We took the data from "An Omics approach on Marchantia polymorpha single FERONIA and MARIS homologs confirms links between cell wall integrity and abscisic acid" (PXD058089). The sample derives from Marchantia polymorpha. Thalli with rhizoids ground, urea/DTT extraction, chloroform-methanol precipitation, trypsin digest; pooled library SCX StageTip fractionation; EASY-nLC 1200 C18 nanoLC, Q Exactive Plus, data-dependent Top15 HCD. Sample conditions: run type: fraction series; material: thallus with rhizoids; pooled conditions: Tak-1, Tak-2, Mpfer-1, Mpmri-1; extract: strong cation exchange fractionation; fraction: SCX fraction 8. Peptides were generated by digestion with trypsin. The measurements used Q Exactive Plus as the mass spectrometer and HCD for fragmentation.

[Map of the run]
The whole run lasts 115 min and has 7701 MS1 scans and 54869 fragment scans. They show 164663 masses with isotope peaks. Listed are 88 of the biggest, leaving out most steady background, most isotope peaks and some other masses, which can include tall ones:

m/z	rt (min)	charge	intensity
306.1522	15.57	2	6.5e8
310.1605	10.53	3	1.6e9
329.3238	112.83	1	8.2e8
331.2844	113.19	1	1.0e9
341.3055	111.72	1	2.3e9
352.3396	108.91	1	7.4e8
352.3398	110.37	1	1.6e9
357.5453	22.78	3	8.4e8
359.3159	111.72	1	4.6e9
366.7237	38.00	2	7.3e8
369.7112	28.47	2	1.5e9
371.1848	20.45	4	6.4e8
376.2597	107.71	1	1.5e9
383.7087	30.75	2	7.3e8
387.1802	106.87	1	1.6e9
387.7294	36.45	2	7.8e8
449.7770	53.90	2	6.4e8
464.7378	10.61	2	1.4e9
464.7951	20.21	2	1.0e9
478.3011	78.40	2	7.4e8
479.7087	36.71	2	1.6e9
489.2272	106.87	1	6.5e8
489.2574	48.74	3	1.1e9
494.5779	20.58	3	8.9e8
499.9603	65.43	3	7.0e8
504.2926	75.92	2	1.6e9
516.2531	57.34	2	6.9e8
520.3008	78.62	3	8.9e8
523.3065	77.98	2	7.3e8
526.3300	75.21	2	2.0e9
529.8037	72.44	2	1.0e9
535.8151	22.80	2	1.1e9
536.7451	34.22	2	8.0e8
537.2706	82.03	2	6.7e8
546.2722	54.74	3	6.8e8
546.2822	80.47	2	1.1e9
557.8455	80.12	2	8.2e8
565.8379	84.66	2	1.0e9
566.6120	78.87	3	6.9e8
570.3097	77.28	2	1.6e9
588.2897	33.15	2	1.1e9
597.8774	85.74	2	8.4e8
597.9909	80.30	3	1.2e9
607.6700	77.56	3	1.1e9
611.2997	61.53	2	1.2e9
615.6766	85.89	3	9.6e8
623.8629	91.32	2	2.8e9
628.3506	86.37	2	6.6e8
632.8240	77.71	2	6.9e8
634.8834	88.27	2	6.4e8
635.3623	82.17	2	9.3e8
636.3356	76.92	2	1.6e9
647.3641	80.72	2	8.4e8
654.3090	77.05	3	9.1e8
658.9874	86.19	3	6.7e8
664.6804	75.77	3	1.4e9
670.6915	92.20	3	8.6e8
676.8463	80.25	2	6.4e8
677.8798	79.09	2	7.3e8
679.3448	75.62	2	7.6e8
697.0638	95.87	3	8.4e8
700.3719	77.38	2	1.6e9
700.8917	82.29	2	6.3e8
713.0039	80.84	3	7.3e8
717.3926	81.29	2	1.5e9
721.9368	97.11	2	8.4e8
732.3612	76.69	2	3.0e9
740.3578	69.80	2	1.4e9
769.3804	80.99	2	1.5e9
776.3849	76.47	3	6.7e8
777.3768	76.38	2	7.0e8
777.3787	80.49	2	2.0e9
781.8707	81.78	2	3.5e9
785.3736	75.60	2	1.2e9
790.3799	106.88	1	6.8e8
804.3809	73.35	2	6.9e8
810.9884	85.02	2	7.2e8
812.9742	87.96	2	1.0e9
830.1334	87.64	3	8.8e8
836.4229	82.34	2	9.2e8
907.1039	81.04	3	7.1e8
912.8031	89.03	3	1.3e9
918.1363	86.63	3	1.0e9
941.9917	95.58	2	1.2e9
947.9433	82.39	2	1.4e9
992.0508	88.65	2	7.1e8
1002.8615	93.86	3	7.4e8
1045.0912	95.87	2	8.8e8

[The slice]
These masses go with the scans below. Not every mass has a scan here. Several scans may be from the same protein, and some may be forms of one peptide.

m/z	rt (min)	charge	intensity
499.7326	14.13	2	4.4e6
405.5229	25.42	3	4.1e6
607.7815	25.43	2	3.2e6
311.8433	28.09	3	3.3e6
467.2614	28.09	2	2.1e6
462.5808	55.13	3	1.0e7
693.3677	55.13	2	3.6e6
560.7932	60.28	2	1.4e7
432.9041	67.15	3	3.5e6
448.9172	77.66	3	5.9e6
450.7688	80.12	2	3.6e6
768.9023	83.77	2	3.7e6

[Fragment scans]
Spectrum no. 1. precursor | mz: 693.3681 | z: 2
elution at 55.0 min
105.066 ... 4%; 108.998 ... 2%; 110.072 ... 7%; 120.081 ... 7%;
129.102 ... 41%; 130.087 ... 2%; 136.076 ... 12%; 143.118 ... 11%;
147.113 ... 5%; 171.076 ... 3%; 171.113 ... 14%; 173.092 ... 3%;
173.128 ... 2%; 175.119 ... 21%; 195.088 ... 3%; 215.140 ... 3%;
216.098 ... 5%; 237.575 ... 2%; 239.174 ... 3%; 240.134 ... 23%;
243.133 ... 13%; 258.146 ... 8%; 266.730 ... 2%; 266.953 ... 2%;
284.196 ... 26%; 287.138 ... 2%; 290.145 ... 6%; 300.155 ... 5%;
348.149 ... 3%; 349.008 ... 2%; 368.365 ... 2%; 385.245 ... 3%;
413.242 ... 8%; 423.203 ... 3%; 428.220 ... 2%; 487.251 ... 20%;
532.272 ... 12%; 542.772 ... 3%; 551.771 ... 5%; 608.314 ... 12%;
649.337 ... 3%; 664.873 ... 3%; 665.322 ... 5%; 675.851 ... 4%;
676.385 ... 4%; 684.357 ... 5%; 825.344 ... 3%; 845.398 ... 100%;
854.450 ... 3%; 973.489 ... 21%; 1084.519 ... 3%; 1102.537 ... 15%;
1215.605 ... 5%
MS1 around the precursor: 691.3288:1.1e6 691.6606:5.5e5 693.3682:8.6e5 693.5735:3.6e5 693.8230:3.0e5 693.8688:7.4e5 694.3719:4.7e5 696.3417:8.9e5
Annotation: 175.119 (y1) | 290.145 (y2) | 532.272 (y4) | 845.398 (y7) | 423.203 (y7^2) | 973.489 (y8) | 487.251 (y8^2) | 1102.537 (y9) | 551.771 (y9^2) | 608.314 (y10^2) | 171.113 (b2) | 284.196 (b3) | 413.242 (b4) | 1084.519 (y9-H2O) | 542.772 (y9-H2O^2) | 143.118 (a2) | 385.245 (a4) | 684.357 (precursor-H2O^2) | 215.140 (internal-LE-CO) | 240.134 (internal-EK-H2O) | 243.133 (internal-LE) | 258.146 (internal-EK)
Putative peptide: GLLEKPTDLEDR [very strong, 99%]
Protein: Fungal lipase-type domain-containing protein (AXG93_2507s1080, A0A176W815)

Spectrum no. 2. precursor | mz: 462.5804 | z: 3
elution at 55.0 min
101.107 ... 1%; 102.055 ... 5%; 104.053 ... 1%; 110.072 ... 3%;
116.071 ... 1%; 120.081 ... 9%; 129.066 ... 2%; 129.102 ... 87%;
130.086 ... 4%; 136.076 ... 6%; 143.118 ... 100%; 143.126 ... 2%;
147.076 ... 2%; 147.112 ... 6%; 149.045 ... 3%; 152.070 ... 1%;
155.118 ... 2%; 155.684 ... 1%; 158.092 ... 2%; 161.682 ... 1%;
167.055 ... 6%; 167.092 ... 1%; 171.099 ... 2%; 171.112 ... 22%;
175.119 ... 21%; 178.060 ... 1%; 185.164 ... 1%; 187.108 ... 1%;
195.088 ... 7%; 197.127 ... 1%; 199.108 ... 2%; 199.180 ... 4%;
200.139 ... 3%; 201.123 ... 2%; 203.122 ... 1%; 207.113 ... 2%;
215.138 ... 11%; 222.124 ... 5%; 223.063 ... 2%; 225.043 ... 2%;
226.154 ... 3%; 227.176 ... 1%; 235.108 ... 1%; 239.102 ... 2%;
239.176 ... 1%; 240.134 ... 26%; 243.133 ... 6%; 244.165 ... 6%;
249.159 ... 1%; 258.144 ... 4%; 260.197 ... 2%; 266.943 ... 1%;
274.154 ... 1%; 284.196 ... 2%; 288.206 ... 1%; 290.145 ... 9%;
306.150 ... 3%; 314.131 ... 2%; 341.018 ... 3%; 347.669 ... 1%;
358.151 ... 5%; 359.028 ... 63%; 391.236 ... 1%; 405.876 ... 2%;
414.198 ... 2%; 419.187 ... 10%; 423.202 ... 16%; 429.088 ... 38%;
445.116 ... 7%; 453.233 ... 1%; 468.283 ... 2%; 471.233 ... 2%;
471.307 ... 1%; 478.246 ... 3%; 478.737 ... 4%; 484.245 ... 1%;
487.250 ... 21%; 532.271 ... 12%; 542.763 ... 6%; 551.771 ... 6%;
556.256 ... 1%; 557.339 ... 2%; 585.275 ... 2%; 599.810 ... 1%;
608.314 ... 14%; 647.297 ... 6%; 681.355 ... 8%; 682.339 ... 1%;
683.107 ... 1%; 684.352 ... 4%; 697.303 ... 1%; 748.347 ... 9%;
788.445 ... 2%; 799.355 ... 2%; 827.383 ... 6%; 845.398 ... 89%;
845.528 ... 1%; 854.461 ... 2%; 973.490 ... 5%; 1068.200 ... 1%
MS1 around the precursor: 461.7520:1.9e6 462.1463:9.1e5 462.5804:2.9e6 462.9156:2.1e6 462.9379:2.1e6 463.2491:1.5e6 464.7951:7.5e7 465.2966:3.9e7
Same neutral mass as scan 1, at another charge and at about the same time. Recurring here: scan 1's y2, y4, y7, y7^2, y8, y8^2, y9^2 and y10^2.
Annotation: 175.119 (y1) | 290.145 (y2) | 419.187 (y3) | 532.271 (y4) | 647.297 (y5) | 748.347 (y6) | 845.398 (y7) | 423.202 (y7^2) | 973.490 (y8) | 487.250 (y8^2) | 551.771 (y9^2) | 608.314 (y10^2) | 405.876 (y10^3) | 171.112 (b2) | 284.196 (b3) | 854.461 (b8) | 158.092 (y1-NH3) | 827.383 (y7-H2O) | 414.198 (y7-H2O^2) | 478.246 (y8-H2O^2) | 478.737 (y8-NH3^2) | 542.763 (y9-H2O^2) | 143.118 (a2) | 199.108 (internal-PT) | 199.180 (internal-LL-CO) | 215.138 (internal-LE-CO) | 226.154 (internal-KP) | 227.176 (internal-LL) | 240.134 (internal-EK-H2O) | 243.133 (internal-LE) | 258.144 (internal-EK) | 468.283 (internal-LEKP) | 556.256 (internal-PTDLE) | 101.107 (Imm-K) | 102.055 (Imm-E)
Putative peptide: GLLEKPTDLEDR [very strong, 99%]
Protein: Fungal lipase-type domain-containing protein (AXG93_2507s1080, A0A176W815)

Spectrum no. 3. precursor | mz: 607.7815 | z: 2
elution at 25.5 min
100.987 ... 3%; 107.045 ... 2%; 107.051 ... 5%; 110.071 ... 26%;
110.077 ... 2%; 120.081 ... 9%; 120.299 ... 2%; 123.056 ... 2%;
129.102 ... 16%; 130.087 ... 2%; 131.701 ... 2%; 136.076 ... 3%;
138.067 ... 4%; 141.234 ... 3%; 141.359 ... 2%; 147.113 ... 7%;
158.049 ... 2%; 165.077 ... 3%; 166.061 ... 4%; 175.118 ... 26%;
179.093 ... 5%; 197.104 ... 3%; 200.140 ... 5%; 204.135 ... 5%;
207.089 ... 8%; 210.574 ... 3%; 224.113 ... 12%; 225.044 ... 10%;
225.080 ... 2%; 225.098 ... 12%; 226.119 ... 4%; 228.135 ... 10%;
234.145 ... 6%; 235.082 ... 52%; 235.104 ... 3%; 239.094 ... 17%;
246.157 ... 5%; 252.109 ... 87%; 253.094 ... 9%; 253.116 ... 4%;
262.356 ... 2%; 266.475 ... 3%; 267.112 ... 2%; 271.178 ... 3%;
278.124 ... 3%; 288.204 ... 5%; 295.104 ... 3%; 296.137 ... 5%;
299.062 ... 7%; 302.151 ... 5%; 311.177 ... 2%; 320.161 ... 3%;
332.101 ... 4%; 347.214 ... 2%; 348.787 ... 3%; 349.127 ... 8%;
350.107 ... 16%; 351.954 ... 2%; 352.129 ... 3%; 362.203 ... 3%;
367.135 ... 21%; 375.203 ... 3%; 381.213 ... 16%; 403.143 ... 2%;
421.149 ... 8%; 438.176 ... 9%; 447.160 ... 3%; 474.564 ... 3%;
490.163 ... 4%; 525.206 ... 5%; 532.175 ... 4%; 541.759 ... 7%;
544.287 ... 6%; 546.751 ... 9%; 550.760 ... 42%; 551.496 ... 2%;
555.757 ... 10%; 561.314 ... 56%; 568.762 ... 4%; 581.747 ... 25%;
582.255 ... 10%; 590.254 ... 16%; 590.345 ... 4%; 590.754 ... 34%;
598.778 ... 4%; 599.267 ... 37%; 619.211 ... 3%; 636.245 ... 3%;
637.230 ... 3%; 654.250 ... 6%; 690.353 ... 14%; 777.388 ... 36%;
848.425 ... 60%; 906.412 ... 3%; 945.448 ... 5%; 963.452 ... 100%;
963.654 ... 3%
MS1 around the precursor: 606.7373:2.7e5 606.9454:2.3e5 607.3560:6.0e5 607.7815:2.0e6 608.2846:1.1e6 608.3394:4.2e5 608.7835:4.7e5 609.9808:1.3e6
Annotation: 175.118 (y1) | 246.157 (y2) | 561.314 (y5) | 690.353 (y6) | 777.388 (y7) | 848.425 (y8) | 963.452 (y9) | 550.760 (y10^2) | 252.109 (b2) | 367.135 (b3) | 438.176 (b4) | 525.206 (b5) | 654.250 (b6) | 544.287 (y5-NH3) | 945.448 (y9-H2O) | 541.759 (y10-H2O^2) | 235.082 (b2-NH3) | 349.127 (b3-H2O) | 350.107 (b3-NH3) | 421.149 (b4-NH3) | 224.113 (a2) | 598.778 (precursor-H2O^2) | 599.267 (precursor-NH3^2) | 225.098 (internal-HD-CO) | 253.094 (internal-HD) | 403.143 (internal-DASE) | 110.071 (Imm-H) | 120.081 (Imm-F)
Putative peptide: NHDASEPAFAR [very strong, 99%]
Protein: histone deacetylase (AXG93_4019s1130, A0A176WL65)

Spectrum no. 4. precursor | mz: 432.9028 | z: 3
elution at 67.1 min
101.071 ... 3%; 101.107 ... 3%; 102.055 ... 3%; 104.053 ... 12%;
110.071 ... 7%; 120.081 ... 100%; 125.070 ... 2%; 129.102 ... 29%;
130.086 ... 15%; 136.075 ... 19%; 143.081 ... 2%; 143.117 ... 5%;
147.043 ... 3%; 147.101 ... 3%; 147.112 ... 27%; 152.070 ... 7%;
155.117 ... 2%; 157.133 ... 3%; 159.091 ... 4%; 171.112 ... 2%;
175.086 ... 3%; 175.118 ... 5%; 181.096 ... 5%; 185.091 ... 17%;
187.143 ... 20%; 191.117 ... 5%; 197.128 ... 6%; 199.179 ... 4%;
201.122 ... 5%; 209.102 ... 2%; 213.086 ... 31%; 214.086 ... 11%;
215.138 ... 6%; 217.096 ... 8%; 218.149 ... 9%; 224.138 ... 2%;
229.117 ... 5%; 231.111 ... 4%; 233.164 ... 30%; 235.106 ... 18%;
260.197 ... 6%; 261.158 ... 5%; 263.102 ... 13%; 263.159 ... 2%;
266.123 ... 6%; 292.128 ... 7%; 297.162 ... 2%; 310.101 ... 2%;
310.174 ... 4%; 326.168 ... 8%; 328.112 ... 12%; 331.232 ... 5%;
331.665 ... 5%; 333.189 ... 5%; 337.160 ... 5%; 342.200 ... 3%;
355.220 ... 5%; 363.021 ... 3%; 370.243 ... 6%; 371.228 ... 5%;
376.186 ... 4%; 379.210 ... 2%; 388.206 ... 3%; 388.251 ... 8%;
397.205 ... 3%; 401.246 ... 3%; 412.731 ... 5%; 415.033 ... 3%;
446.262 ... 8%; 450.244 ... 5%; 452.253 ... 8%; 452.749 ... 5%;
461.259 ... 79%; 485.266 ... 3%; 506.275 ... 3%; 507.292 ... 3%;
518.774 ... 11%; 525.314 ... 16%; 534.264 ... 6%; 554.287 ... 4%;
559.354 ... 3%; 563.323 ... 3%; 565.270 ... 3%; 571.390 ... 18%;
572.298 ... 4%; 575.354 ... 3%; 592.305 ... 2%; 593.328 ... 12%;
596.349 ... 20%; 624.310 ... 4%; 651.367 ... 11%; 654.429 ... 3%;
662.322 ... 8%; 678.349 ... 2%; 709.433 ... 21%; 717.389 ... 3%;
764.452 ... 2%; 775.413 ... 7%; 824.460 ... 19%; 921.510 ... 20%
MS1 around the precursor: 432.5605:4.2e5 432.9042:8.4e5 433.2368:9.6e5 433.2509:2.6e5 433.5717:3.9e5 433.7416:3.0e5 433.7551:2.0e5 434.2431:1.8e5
Annotation: 147.112 (y1) | 260.197 (y2) | 388.251 (y3) | 525.314 (y4) | 263.159 (y4^2) | 596.349 (y5) | 709.433 (y6) | 355.220 (y6^2) | 824.460 (y7) | 412.731 (y7^2) | 921.510 (y8) | 461.259 (y8^2) | 518.774 (y9^2) | 592.305 (y10^2) | 261.158 (b2) | 376.186 (b3) | 129.102 (y1-H2O) | 130.086 (y1-NH3) | 370.243 (y3-H2O) | 371.228 (y3-NH3) | 452.253 (y8-H2O^2) | 452.749 (y8-NH3^2) | 233.164 (a2) | 185.091 (internal-DP-CO) | 201.122 (internal-DL-CO) | 209.102 (internal-AH) | 213.086 (internal-DP) | 229.117 (internal-DL) | 235.106 (internal-FD-CO) | 263.102 (internal-FD) | 266.123 (internal-HQ) | 326.168 (internal-PDL) | 328.112 (internal-DPD) | 337.160 (internal-AHQ) | 379.210 (internal-HQL) | 397.205 (internal-PDLA) | 450.244 (internal-LAHQ) | 534.264 (internal-PDLAH) | 662.322 (internal-PDLAHQ) | 101.071 (Imm-Q) | 101.107 (Imm-K) | 110.071 (Imm-H) | 120.081 (Imm-F)
Putative peptide: IFDPDLAHQLK [very strong, 99%]
Protein: Rubredoxin-like domain-containing protein (AXG93_17s1050, A0A176VJ97)

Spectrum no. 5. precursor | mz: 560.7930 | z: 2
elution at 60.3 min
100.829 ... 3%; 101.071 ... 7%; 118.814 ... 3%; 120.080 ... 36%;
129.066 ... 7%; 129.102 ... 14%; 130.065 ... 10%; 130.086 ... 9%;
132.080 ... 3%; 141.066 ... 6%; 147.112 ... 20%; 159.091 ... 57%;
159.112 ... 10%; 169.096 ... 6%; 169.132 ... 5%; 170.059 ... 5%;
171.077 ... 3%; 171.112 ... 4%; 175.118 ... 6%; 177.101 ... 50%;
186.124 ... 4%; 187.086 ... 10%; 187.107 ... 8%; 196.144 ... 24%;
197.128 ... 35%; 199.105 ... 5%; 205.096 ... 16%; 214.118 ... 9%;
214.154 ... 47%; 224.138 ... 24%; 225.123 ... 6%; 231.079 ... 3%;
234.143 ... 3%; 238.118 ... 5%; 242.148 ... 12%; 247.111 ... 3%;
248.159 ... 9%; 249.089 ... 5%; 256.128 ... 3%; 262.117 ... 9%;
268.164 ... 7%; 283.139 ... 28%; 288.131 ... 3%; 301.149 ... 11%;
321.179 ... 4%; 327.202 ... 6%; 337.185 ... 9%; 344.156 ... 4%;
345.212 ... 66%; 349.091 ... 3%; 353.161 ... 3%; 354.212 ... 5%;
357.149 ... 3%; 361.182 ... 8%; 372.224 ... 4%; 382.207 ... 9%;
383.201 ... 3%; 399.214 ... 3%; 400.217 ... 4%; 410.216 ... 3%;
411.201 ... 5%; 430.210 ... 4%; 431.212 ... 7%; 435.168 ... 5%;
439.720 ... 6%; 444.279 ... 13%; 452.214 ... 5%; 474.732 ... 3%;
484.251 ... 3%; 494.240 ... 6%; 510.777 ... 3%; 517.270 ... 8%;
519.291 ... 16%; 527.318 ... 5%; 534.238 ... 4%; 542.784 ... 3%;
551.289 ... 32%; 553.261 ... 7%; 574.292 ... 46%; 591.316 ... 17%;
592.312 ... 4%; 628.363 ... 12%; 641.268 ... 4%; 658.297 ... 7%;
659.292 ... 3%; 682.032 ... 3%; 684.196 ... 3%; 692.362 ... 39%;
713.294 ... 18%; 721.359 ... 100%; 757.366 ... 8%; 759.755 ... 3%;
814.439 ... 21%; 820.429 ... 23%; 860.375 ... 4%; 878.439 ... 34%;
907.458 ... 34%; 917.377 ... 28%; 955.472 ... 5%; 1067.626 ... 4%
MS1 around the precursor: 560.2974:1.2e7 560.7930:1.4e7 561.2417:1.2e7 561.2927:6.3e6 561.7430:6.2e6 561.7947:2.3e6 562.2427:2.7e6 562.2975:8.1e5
Annotation: none made
Putative peptide: none found
Several fragments fit a peptide of similar m/z: GFGFC[Carbamidomethyl]TMSSK, charge 2, m/z 561.24; its peaks: 147.112 (y1) | 205.096 (b2) | 234.143 (y2) | 262.117 (b3) | 321.179 (y3) | 452.214 (y4) | 553.261 (y5) | 713.294 (y6)

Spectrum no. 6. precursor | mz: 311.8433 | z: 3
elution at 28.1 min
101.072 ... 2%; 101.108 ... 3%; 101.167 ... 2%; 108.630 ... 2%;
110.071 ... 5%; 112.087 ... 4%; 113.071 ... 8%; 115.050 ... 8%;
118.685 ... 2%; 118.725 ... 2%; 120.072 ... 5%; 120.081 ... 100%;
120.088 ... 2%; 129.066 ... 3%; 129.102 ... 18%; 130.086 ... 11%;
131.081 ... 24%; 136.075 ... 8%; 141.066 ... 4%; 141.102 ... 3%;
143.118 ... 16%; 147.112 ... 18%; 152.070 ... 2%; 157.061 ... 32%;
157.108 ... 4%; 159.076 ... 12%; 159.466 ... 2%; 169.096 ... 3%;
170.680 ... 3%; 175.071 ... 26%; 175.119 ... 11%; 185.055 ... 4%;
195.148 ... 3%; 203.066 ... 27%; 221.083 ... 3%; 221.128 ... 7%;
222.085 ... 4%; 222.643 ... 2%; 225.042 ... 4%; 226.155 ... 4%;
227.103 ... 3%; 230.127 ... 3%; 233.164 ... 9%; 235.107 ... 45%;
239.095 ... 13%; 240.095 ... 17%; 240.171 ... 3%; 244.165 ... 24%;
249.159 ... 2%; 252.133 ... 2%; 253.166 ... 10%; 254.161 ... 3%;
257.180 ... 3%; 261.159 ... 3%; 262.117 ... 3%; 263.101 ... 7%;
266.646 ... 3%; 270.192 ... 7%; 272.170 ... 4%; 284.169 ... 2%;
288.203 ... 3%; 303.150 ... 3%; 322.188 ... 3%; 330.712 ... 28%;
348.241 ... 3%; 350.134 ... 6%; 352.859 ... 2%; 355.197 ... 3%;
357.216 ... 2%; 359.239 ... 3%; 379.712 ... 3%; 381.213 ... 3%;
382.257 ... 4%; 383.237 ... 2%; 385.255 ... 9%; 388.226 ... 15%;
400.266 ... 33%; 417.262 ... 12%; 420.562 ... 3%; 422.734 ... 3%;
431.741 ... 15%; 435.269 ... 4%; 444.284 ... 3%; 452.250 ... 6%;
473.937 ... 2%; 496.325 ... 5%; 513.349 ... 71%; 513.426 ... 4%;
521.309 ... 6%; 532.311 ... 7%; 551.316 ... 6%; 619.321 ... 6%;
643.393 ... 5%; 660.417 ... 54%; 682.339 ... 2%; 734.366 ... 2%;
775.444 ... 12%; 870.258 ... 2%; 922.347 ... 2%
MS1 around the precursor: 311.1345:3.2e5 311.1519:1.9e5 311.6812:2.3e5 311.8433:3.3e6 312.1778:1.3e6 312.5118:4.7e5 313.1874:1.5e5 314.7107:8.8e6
Annotation: 147.112 (y1) | 244.165 (y2) | 400.266 (y3) | 513.349 (y4) | 257.180 (y4^2) | 660.417 (y5) | 330.712 (y5^2) | 775.444 (y6) | 388.226 (y6^2) | 431.741 (y7^2) | 159.076 (b2) | 129.102 (y1-H2O) | 130.086 (y1-NH3) | 226.155 (y2-H2O) | 382.257 (y3-H2O) | 383.237 (y3-NH3) | 496.325 (y4-NH3) | 643.393 (y5-NH3) | 379.712 (y6-NH3^2) | 422.734 (y7-H2O^2) | 141.066 (b2-H2O) | 131.081 (a2) | 175.071 (internal-SD-CO) | 185.055 (internal-SD-H2O) | 203.066 (internal-SD) | 233.164 (internal-FL-CO) | 235.107 (internal-DF-CO) | 254.161 (internal-RP) | 261.159 (internal-FL) | 263.101 (internal-DF) | 270.192 (internal-LR) | 350.134 (internal-SDF) | 417.262 (internal-FLR) | 101.108 (Imm-K) | 112.087 (Imm-R-NH3) | 120.081 (Imm-F)
Putative peptide: ASDFLRPK [very strong, 99%]
Protein: Fungal lipase-type domain-containing protein (AXG93_2507s1080, A0A176W815)

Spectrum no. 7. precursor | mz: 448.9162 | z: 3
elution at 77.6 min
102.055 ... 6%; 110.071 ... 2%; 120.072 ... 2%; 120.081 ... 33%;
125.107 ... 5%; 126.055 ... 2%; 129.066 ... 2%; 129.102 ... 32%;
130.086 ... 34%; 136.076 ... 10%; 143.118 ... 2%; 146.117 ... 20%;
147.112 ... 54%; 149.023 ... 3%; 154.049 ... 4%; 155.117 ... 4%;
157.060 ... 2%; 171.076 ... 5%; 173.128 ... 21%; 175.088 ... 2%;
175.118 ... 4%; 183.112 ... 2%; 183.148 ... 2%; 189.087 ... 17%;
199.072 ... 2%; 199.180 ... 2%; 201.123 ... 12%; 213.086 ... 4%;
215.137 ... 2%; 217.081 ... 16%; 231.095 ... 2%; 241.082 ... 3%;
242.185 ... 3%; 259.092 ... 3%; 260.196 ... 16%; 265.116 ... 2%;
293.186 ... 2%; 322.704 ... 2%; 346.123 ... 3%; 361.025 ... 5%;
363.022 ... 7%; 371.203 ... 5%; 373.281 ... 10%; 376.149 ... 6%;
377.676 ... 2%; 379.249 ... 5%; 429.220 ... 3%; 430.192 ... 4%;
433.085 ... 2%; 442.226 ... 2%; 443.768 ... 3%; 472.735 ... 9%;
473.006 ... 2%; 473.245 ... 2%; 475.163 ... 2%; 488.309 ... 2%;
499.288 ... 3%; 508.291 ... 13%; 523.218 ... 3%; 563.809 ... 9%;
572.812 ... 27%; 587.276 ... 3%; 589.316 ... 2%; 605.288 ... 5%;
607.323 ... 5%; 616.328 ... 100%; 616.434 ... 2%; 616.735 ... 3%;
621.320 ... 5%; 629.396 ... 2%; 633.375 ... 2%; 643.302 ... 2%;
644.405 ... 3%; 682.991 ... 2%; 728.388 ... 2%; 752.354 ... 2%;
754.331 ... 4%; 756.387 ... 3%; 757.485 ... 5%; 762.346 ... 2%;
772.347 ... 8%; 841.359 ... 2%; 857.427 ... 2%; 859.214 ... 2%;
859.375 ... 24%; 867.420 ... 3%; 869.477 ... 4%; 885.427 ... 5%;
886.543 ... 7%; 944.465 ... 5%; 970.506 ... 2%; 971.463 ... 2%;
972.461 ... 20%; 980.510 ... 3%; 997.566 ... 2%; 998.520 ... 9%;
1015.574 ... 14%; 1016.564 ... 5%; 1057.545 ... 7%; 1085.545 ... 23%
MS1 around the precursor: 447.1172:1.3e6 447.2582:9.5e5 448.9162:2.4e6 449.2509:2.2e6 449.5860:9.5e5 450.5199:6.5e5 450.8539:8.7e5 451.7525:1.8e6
Annotation: 147.112 (y1) | 260.196 (y2) | 373.281 (y3) | 488.309 (y4) | 644.405 (y5) | 322.704 (y5^2) | 757.485 (y6) | 379.249 (y6^2) | 443.768 (y7^2) | 1015.574 (y8) | 508.291 (y8^2) | 572.812 (y9^2) | 616.328 (y10^2) | 201.123 (b2) | 857.427 (b7) | 429.220 (b7^2) | 972.461 (b8) | 1085.545 (b9) | 129.102 (y1-H2O) | 130.086 (y1-NH3) | 242.185 (y2-H2O) | 997.566 (y8-H2O) | 499.288 (y8-H2O^2) | 563.809 (y9-H2O^2) | 607.323 (y10-H2O^2) | 183.112 (b2-H2O) | 173.128 (a2) | 944.465 (a8) | 1057.545 (a9) | 189.087 (internal-SE-CO) | 199.072 (internal-SE-H2O) | 217.081 (internal-SE) | 231.095 (internal-EE-CO) | 241.082 (internal-EE-H2O) | 259.092 (internal-EE) | 346.123 (internal-SEE) | 475.163 (internal-SEEE) | 102.055 (Imm-E)
Putative peptide: LSEEELRDILK [very strong, 99%]
Protein: Uncharacterized protein (AXG93_1104s1080, A0A176WNP7)

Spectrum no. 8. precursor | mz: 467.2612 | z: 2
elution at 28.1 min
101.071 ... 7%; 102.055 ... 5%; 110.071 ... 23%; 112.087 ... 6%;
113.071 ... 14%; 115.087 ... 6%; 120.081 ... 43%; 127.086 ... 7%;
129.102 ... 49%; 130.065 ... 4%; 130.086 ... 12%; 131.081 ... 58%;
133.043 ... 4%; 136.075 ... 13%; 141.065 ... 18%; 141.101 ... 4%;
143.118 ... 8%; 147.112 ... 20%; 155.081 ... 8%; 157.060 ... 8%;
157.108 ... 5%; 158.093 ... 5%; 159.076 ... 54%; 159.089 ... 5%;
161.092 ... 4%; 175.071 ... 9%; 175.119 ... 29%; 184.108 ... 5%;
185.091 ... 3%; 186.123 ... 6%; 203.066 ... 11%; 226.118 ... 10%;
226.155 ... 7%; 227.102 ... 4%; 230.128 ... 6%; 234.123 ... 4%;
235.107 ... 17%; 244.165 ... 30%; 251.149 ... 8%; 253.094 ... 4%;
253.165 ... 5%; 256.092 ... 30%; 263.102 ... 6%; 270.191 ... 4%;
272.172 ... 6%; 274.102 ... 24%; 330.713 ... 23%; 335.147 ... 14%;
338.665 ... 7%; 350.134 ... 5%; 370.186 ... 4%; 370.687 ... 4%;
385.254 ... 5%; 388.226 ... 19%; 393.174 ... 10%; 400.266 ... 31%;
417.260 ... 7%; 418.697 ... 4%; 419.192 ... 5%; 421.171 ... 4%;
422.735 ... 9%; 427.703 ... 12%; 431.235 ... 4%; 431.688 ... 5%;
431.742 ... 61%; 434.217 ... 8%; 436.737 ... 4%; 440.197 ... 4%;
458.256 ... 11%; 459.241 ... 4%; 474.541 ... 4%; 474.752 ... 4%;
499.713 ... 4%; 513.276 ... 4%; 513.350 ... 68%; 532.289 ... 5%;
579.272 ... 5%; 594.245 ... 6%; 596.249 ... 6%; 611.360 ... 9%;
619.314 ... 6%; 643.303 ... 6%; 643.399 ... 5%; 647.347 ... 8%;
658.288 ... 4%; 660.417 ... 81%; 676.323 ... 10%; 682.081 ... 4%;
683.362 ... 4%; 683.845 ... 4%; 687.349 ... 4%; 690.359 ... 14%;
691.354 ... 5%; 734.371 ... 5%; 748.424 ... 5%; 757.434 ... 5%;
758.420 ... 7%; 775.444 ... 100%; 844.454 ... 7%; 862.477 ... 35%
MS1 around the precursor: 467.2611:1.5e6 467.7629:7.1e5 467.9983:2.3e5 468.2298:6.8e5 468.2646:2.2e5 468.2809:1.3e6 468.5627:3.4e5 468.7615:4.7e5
Same neutral mass as scan 6, at another charge and at about the same time. The peaks in common include that scan's y2, y3, y4, y5, y5^2, y6, y6^2 and y7^2.
Annotation: 147.112 (y1) | 244.165 (y2) | 400.266 (y3) | 513.350 (y4) | 660.417 (y5) | 330.713 (y5^2) | 775.444 (y6) | 388.226 (y6^2) | 862.477 (y7) | 431.742 (y7^2) | 159.076 (b2) | 274.102 (b3) | 421.171 (b4) | 690.359 (b6) | 129.102 (y1-H2O) | 130.086 (y1-NH3) | 226.155 (y2-H2O) | 757.434 (y6-H2O) | 758.420 (y6-NH3) | 422.735 (y7-H2O^2) | 141.065 (b2-H2O) | 256.092 (b3-H2O) | 131.081 (a2) | 393.174 (a4) | 458.256 (precursor-H2O^2) | 175.071 (internal-SD-CO) | 203.066 (internal-SD) | 235.107 (internal-DF-CO) | 263.102 (internal-DF) | 270.191 (internal-LR) | 350.134 (internal-SDF) | 417.260 (internal-FLR) | 532.289 (internal-DFLR) | 112.087 (Imm-R-NH3) | 120.081 (Imm-F)
Putative peptide: ASDFLRPK [very strong, 99%]
Protein: Fungal lipase-type domain-containing protein (AXG93_2507s1080, A0A176W815)

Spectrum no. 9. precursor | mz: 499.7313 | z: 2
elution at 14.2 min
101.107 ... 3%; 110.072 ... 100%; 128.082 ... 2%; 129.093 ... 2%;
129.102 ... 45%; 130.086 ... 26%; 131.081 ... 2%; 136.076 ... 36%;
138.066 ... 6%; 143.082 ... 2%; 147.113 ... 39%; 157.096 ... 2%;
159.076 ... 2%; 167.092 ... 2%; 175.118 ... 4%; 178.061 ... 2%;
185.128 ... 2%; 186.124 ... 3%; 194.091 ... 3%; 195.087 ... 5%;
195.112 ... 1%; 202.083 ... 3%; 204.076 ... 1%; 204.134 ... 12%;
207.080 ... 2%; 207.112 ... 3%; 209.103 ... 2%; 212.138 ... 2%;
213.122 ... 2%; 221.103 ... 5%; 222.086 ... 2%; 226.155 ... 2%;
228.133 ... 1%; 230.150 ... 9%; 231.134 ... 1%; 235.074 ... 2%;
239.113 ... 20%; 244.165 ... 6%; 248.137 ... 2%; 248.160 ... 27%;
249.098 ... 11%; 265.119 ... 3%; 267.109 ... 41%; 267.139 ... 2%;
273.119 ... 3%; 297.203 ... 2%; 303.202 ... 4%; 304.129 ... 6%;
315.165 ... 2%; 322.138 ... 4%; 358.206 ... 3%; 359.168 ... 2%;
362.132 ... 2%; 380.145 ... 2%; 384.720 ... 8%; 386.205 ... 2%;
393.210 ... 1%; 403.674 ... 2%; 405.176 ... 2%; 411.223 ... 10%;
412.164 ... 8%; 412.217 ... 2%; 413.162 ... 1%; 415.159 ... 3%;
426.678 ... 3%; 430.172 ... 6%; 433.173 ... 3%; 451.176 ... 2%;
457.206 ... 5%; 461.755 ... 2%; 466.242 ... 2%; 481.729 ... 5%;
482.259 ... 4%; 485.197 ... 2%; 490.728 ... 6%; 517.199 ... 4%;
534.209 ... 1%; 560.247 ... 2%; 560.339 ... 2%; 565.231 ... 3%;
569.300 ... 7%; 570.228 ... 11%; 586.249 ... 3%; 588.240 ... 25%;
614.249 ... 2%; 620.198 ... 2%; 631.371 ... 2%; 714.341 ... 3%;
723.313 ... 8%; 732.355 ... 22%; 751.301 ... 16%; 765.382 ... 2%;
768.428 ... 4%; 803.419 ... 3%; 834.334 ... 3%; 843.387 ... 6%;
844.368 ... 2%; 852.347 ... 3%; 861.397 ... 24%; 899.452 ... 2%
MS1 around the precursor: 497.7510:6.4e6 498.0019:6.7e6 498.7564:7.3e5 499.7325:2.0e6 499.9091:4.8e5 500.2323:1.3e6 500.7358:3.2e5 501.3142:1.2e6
Annotation: 147.113 (y1) | 248.160 (y2) | 411.223 (y3) | 482.259 (y4) | 732.355 (y6) | 861.397 (y7) | 267.109 (b2) | 430.172 (b3) | 517.199 (b4) | 588.240 (b5) | 751.301 (b6) | 852.347 (b7) | 426.678 (b7^2) | 129.102 (y1-H2O) | 130.086 (y1-NH3) | 230.150 (y2-H2O) | 231.134 (y2-NH3) | 393.210 (y3-H2O) | 714.341 (y6-H2O) | 843.387 (y7-H2O) | 844.368 (y7-NH3) | 249.098 (b2-H2O) | 412.164 (b3-H2O) | 570.228 (b5-H2O) | 834.334 (b7-H2O) | 239.113 (a2) | 560.247 (a5) | 723.313 (a6) | 490.728 (precursor-H2O^2) | 131.081 (internal-SA-CO) | 159.076 (internal-SA) | 265.119 (internal-YT) | 304.129 (internal-YSA-H2O) | 322.138 (internal-YSA) | 362.132 (internal-EYS-H2O) | 380.145 (internal-EYS) | 101.107 (Imm-K) | 110.072 (Imm-H) | 136.076 (Imm-Y)
Putative peptide: HEYSAYTK [very strong, 99%]
Protein: Fungal lipase-type domain-containing protein (AXG93_2507s1080, A0A176W815)

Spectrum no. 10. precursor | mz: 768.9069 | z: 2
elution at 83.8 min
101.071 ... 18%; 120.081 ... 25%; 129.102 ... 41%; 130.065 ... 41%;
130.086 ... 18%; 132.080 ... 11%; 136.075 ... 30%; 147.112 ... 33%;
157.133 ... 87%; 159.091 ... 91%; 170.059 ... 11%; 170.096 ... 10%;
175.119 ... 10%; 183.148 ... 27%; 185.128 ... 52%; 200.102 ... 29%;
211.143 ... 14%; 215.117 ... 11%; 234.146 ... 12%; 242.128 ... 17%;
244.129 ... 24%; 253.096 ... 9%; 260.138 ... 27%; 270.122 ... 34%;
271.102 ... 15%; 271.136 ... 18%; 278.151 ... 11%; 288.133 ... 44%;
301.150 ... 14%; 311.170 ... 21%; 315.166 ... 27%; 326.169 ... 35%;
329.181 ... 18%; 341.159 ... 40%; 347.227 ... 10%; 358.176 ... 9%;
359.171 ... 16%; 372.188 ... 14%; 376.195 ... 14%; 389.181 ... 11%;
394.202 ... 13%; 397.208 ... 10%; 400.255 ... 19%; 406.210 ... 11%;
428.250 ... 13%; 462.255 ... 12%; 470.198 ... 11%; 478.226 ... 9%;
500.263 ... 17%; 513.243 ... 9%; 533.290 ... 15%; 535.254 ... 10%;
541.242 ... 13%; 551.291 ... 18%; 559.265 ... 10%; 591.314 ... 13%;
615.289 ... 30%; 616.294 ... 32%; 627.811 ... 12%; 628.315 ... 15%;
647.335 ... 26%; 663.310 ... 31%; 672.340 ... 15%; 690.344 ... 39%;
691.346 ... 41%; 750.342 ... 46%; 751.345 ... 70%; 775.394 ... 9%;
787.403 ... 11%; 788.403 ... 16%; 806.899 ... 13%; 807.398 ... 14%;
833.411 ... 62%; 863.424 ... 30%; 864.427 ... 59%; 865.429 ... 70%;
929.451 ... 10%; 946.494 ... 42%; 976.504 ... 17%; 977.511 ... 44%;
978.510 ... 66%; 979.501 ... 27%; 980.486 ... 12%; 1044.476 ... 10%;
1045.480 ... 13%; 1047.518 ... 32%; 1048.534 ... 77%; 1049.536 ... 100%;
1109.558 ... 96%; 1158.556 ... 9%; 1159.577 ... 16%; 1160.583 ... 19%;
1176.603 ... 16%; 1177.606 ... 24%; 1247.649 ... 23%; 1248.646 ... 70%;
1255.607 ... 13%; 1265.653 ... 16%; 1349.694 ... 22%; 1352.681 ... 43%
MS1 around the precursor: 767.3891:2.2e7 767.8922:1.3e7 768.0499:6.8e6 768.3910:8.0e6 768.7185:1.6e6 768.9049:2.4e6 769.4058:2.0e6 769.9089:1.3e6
Annotation: 147.112 (y1) | 234.146 (y2) | 347.227 (y3) | 462.255 (y4) | 533.290 (y5) | 647.335 (y6) | 833.411 (y7) | 946.494 (y8) | 1109.558 (y9) | 1265.653 (y11) | 1352.681 (y12) | 185.128 (b2) | 329.181 (b4) | 428.250 (b5) | 591.314 (b6) | 129.102 (y1-H2O) | 130.086 (y1-NH3) | 1247.649 (y11-H2O) | 311.170 (b4-H2O) | 157.133 (a2) | 400.255 (a5) | 244.129 (internal-SGV) | 136.075 (Imm-Y) | 159.091 (Imm-W)
Putative peptide: AISGVYLWNADLSK [very strong, 99%]
Protein: Uncharacterized protein (AXG93_593s1110, A0A176WR04)

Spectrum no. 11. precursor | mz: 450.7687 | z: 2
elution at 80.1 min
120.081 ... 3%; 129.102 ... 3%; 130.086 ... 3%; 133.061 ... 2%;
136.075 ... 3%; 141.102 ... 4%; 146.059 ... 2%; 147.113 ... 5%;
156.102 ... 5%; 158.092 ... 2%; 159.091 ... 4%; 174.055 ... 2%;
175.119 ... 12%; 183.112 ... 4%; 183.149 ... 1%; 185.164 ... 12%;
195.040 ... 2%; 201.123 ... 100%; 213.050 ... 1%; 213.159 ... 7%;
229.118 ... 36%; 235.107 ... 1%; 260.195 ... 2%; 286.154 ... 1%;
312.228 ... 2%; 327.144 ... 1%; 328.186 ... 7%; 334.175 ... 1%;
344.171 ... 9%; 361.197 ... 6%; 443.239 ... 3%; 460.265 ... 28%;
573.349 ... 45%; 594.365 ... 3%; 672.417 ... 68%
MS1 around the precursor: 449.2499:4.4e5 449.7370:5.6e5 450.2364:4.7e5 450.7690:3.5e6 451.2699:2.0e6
Annotation: 175.119 (y1) | 361.197 (y2) | 460.265 (y3) | 573.349 (y4) | 672.417 (y5) | 229.118 (b2) | 328.186 (b3) | 158.092 (y1-NH3) | 344.171 (y2-NH3) | 443.239 (y3-NH3) | 201.123 (a2) | 185.164 (internal-IV-CO) | 213.159 (internal-IV) | 286.154 (internal-VW) | 312.228 (internal-VIV) | 159.091 (Imm-W)
Putative peptide: DIVIVWR [very strong, 99%]
Protein: Fungal lipase-type domain-containing protein (AXG93_2507s1080, A0A176W815)

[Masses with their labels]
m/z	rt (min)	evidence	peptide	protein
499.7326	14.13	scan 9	HEYSAYTK	Fungal lipase-type domain-containing protein (A0A176W815)
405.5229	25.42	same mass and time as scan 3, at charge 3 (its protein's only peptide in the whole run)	NHDASEPAFAR	histone deacetylase (A0A176WL65) (rests on one peptide)
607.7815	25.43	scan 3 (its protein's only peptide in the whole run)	NHDASEPAFAR	histone deacetylase (A0A176WL65) (rests on one peptide)
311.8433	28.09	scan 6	ASDFLRPK	Fungal lipase-type domain-containing protein (A0A176W815)
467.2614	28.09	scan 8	ASDFLRPK	Fungal lipase-type domain-containing protein (A0A176W815)
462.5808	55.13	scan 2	GLLEKPTDLEDR	Fungal lipase-type domain-containing protein (A0A176W815)
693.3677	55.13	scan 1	GLLEKPTDLEDR	Fungal lipase-type domain-containing protein (A0A176W815)
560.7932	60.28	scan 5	not assigned	-
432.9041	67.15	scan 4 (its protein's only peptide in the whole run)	IFDPDLAHQLK	Rubredoxin-like domain-containing protein (A0A176VJ97) (rests on one peptide)
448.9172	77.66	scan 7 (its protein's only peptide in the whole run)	LSEEELRDILK	Uncharacterized protein (A0A176WNP7) (rests on one peptide)
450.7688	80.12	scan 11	DIVIVWR	Fungal lipase-type domain-containing protein (A0A176W815)
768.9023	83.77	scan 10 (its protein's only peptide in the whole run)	AISGVYLWNADLSK	Uncharacterized protein (A0A176WR04) (rests on one peptide)

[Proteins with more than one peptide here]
- Scans 1, 2, 6, 8, 9 and 11: 4 peptides of Fungal lipase-type domain-containing protein (AXG93_2507s1080, A0A176W815). These scans cover residues 196-207, 355-361, 407-414 and 608-615 of its 666 residues.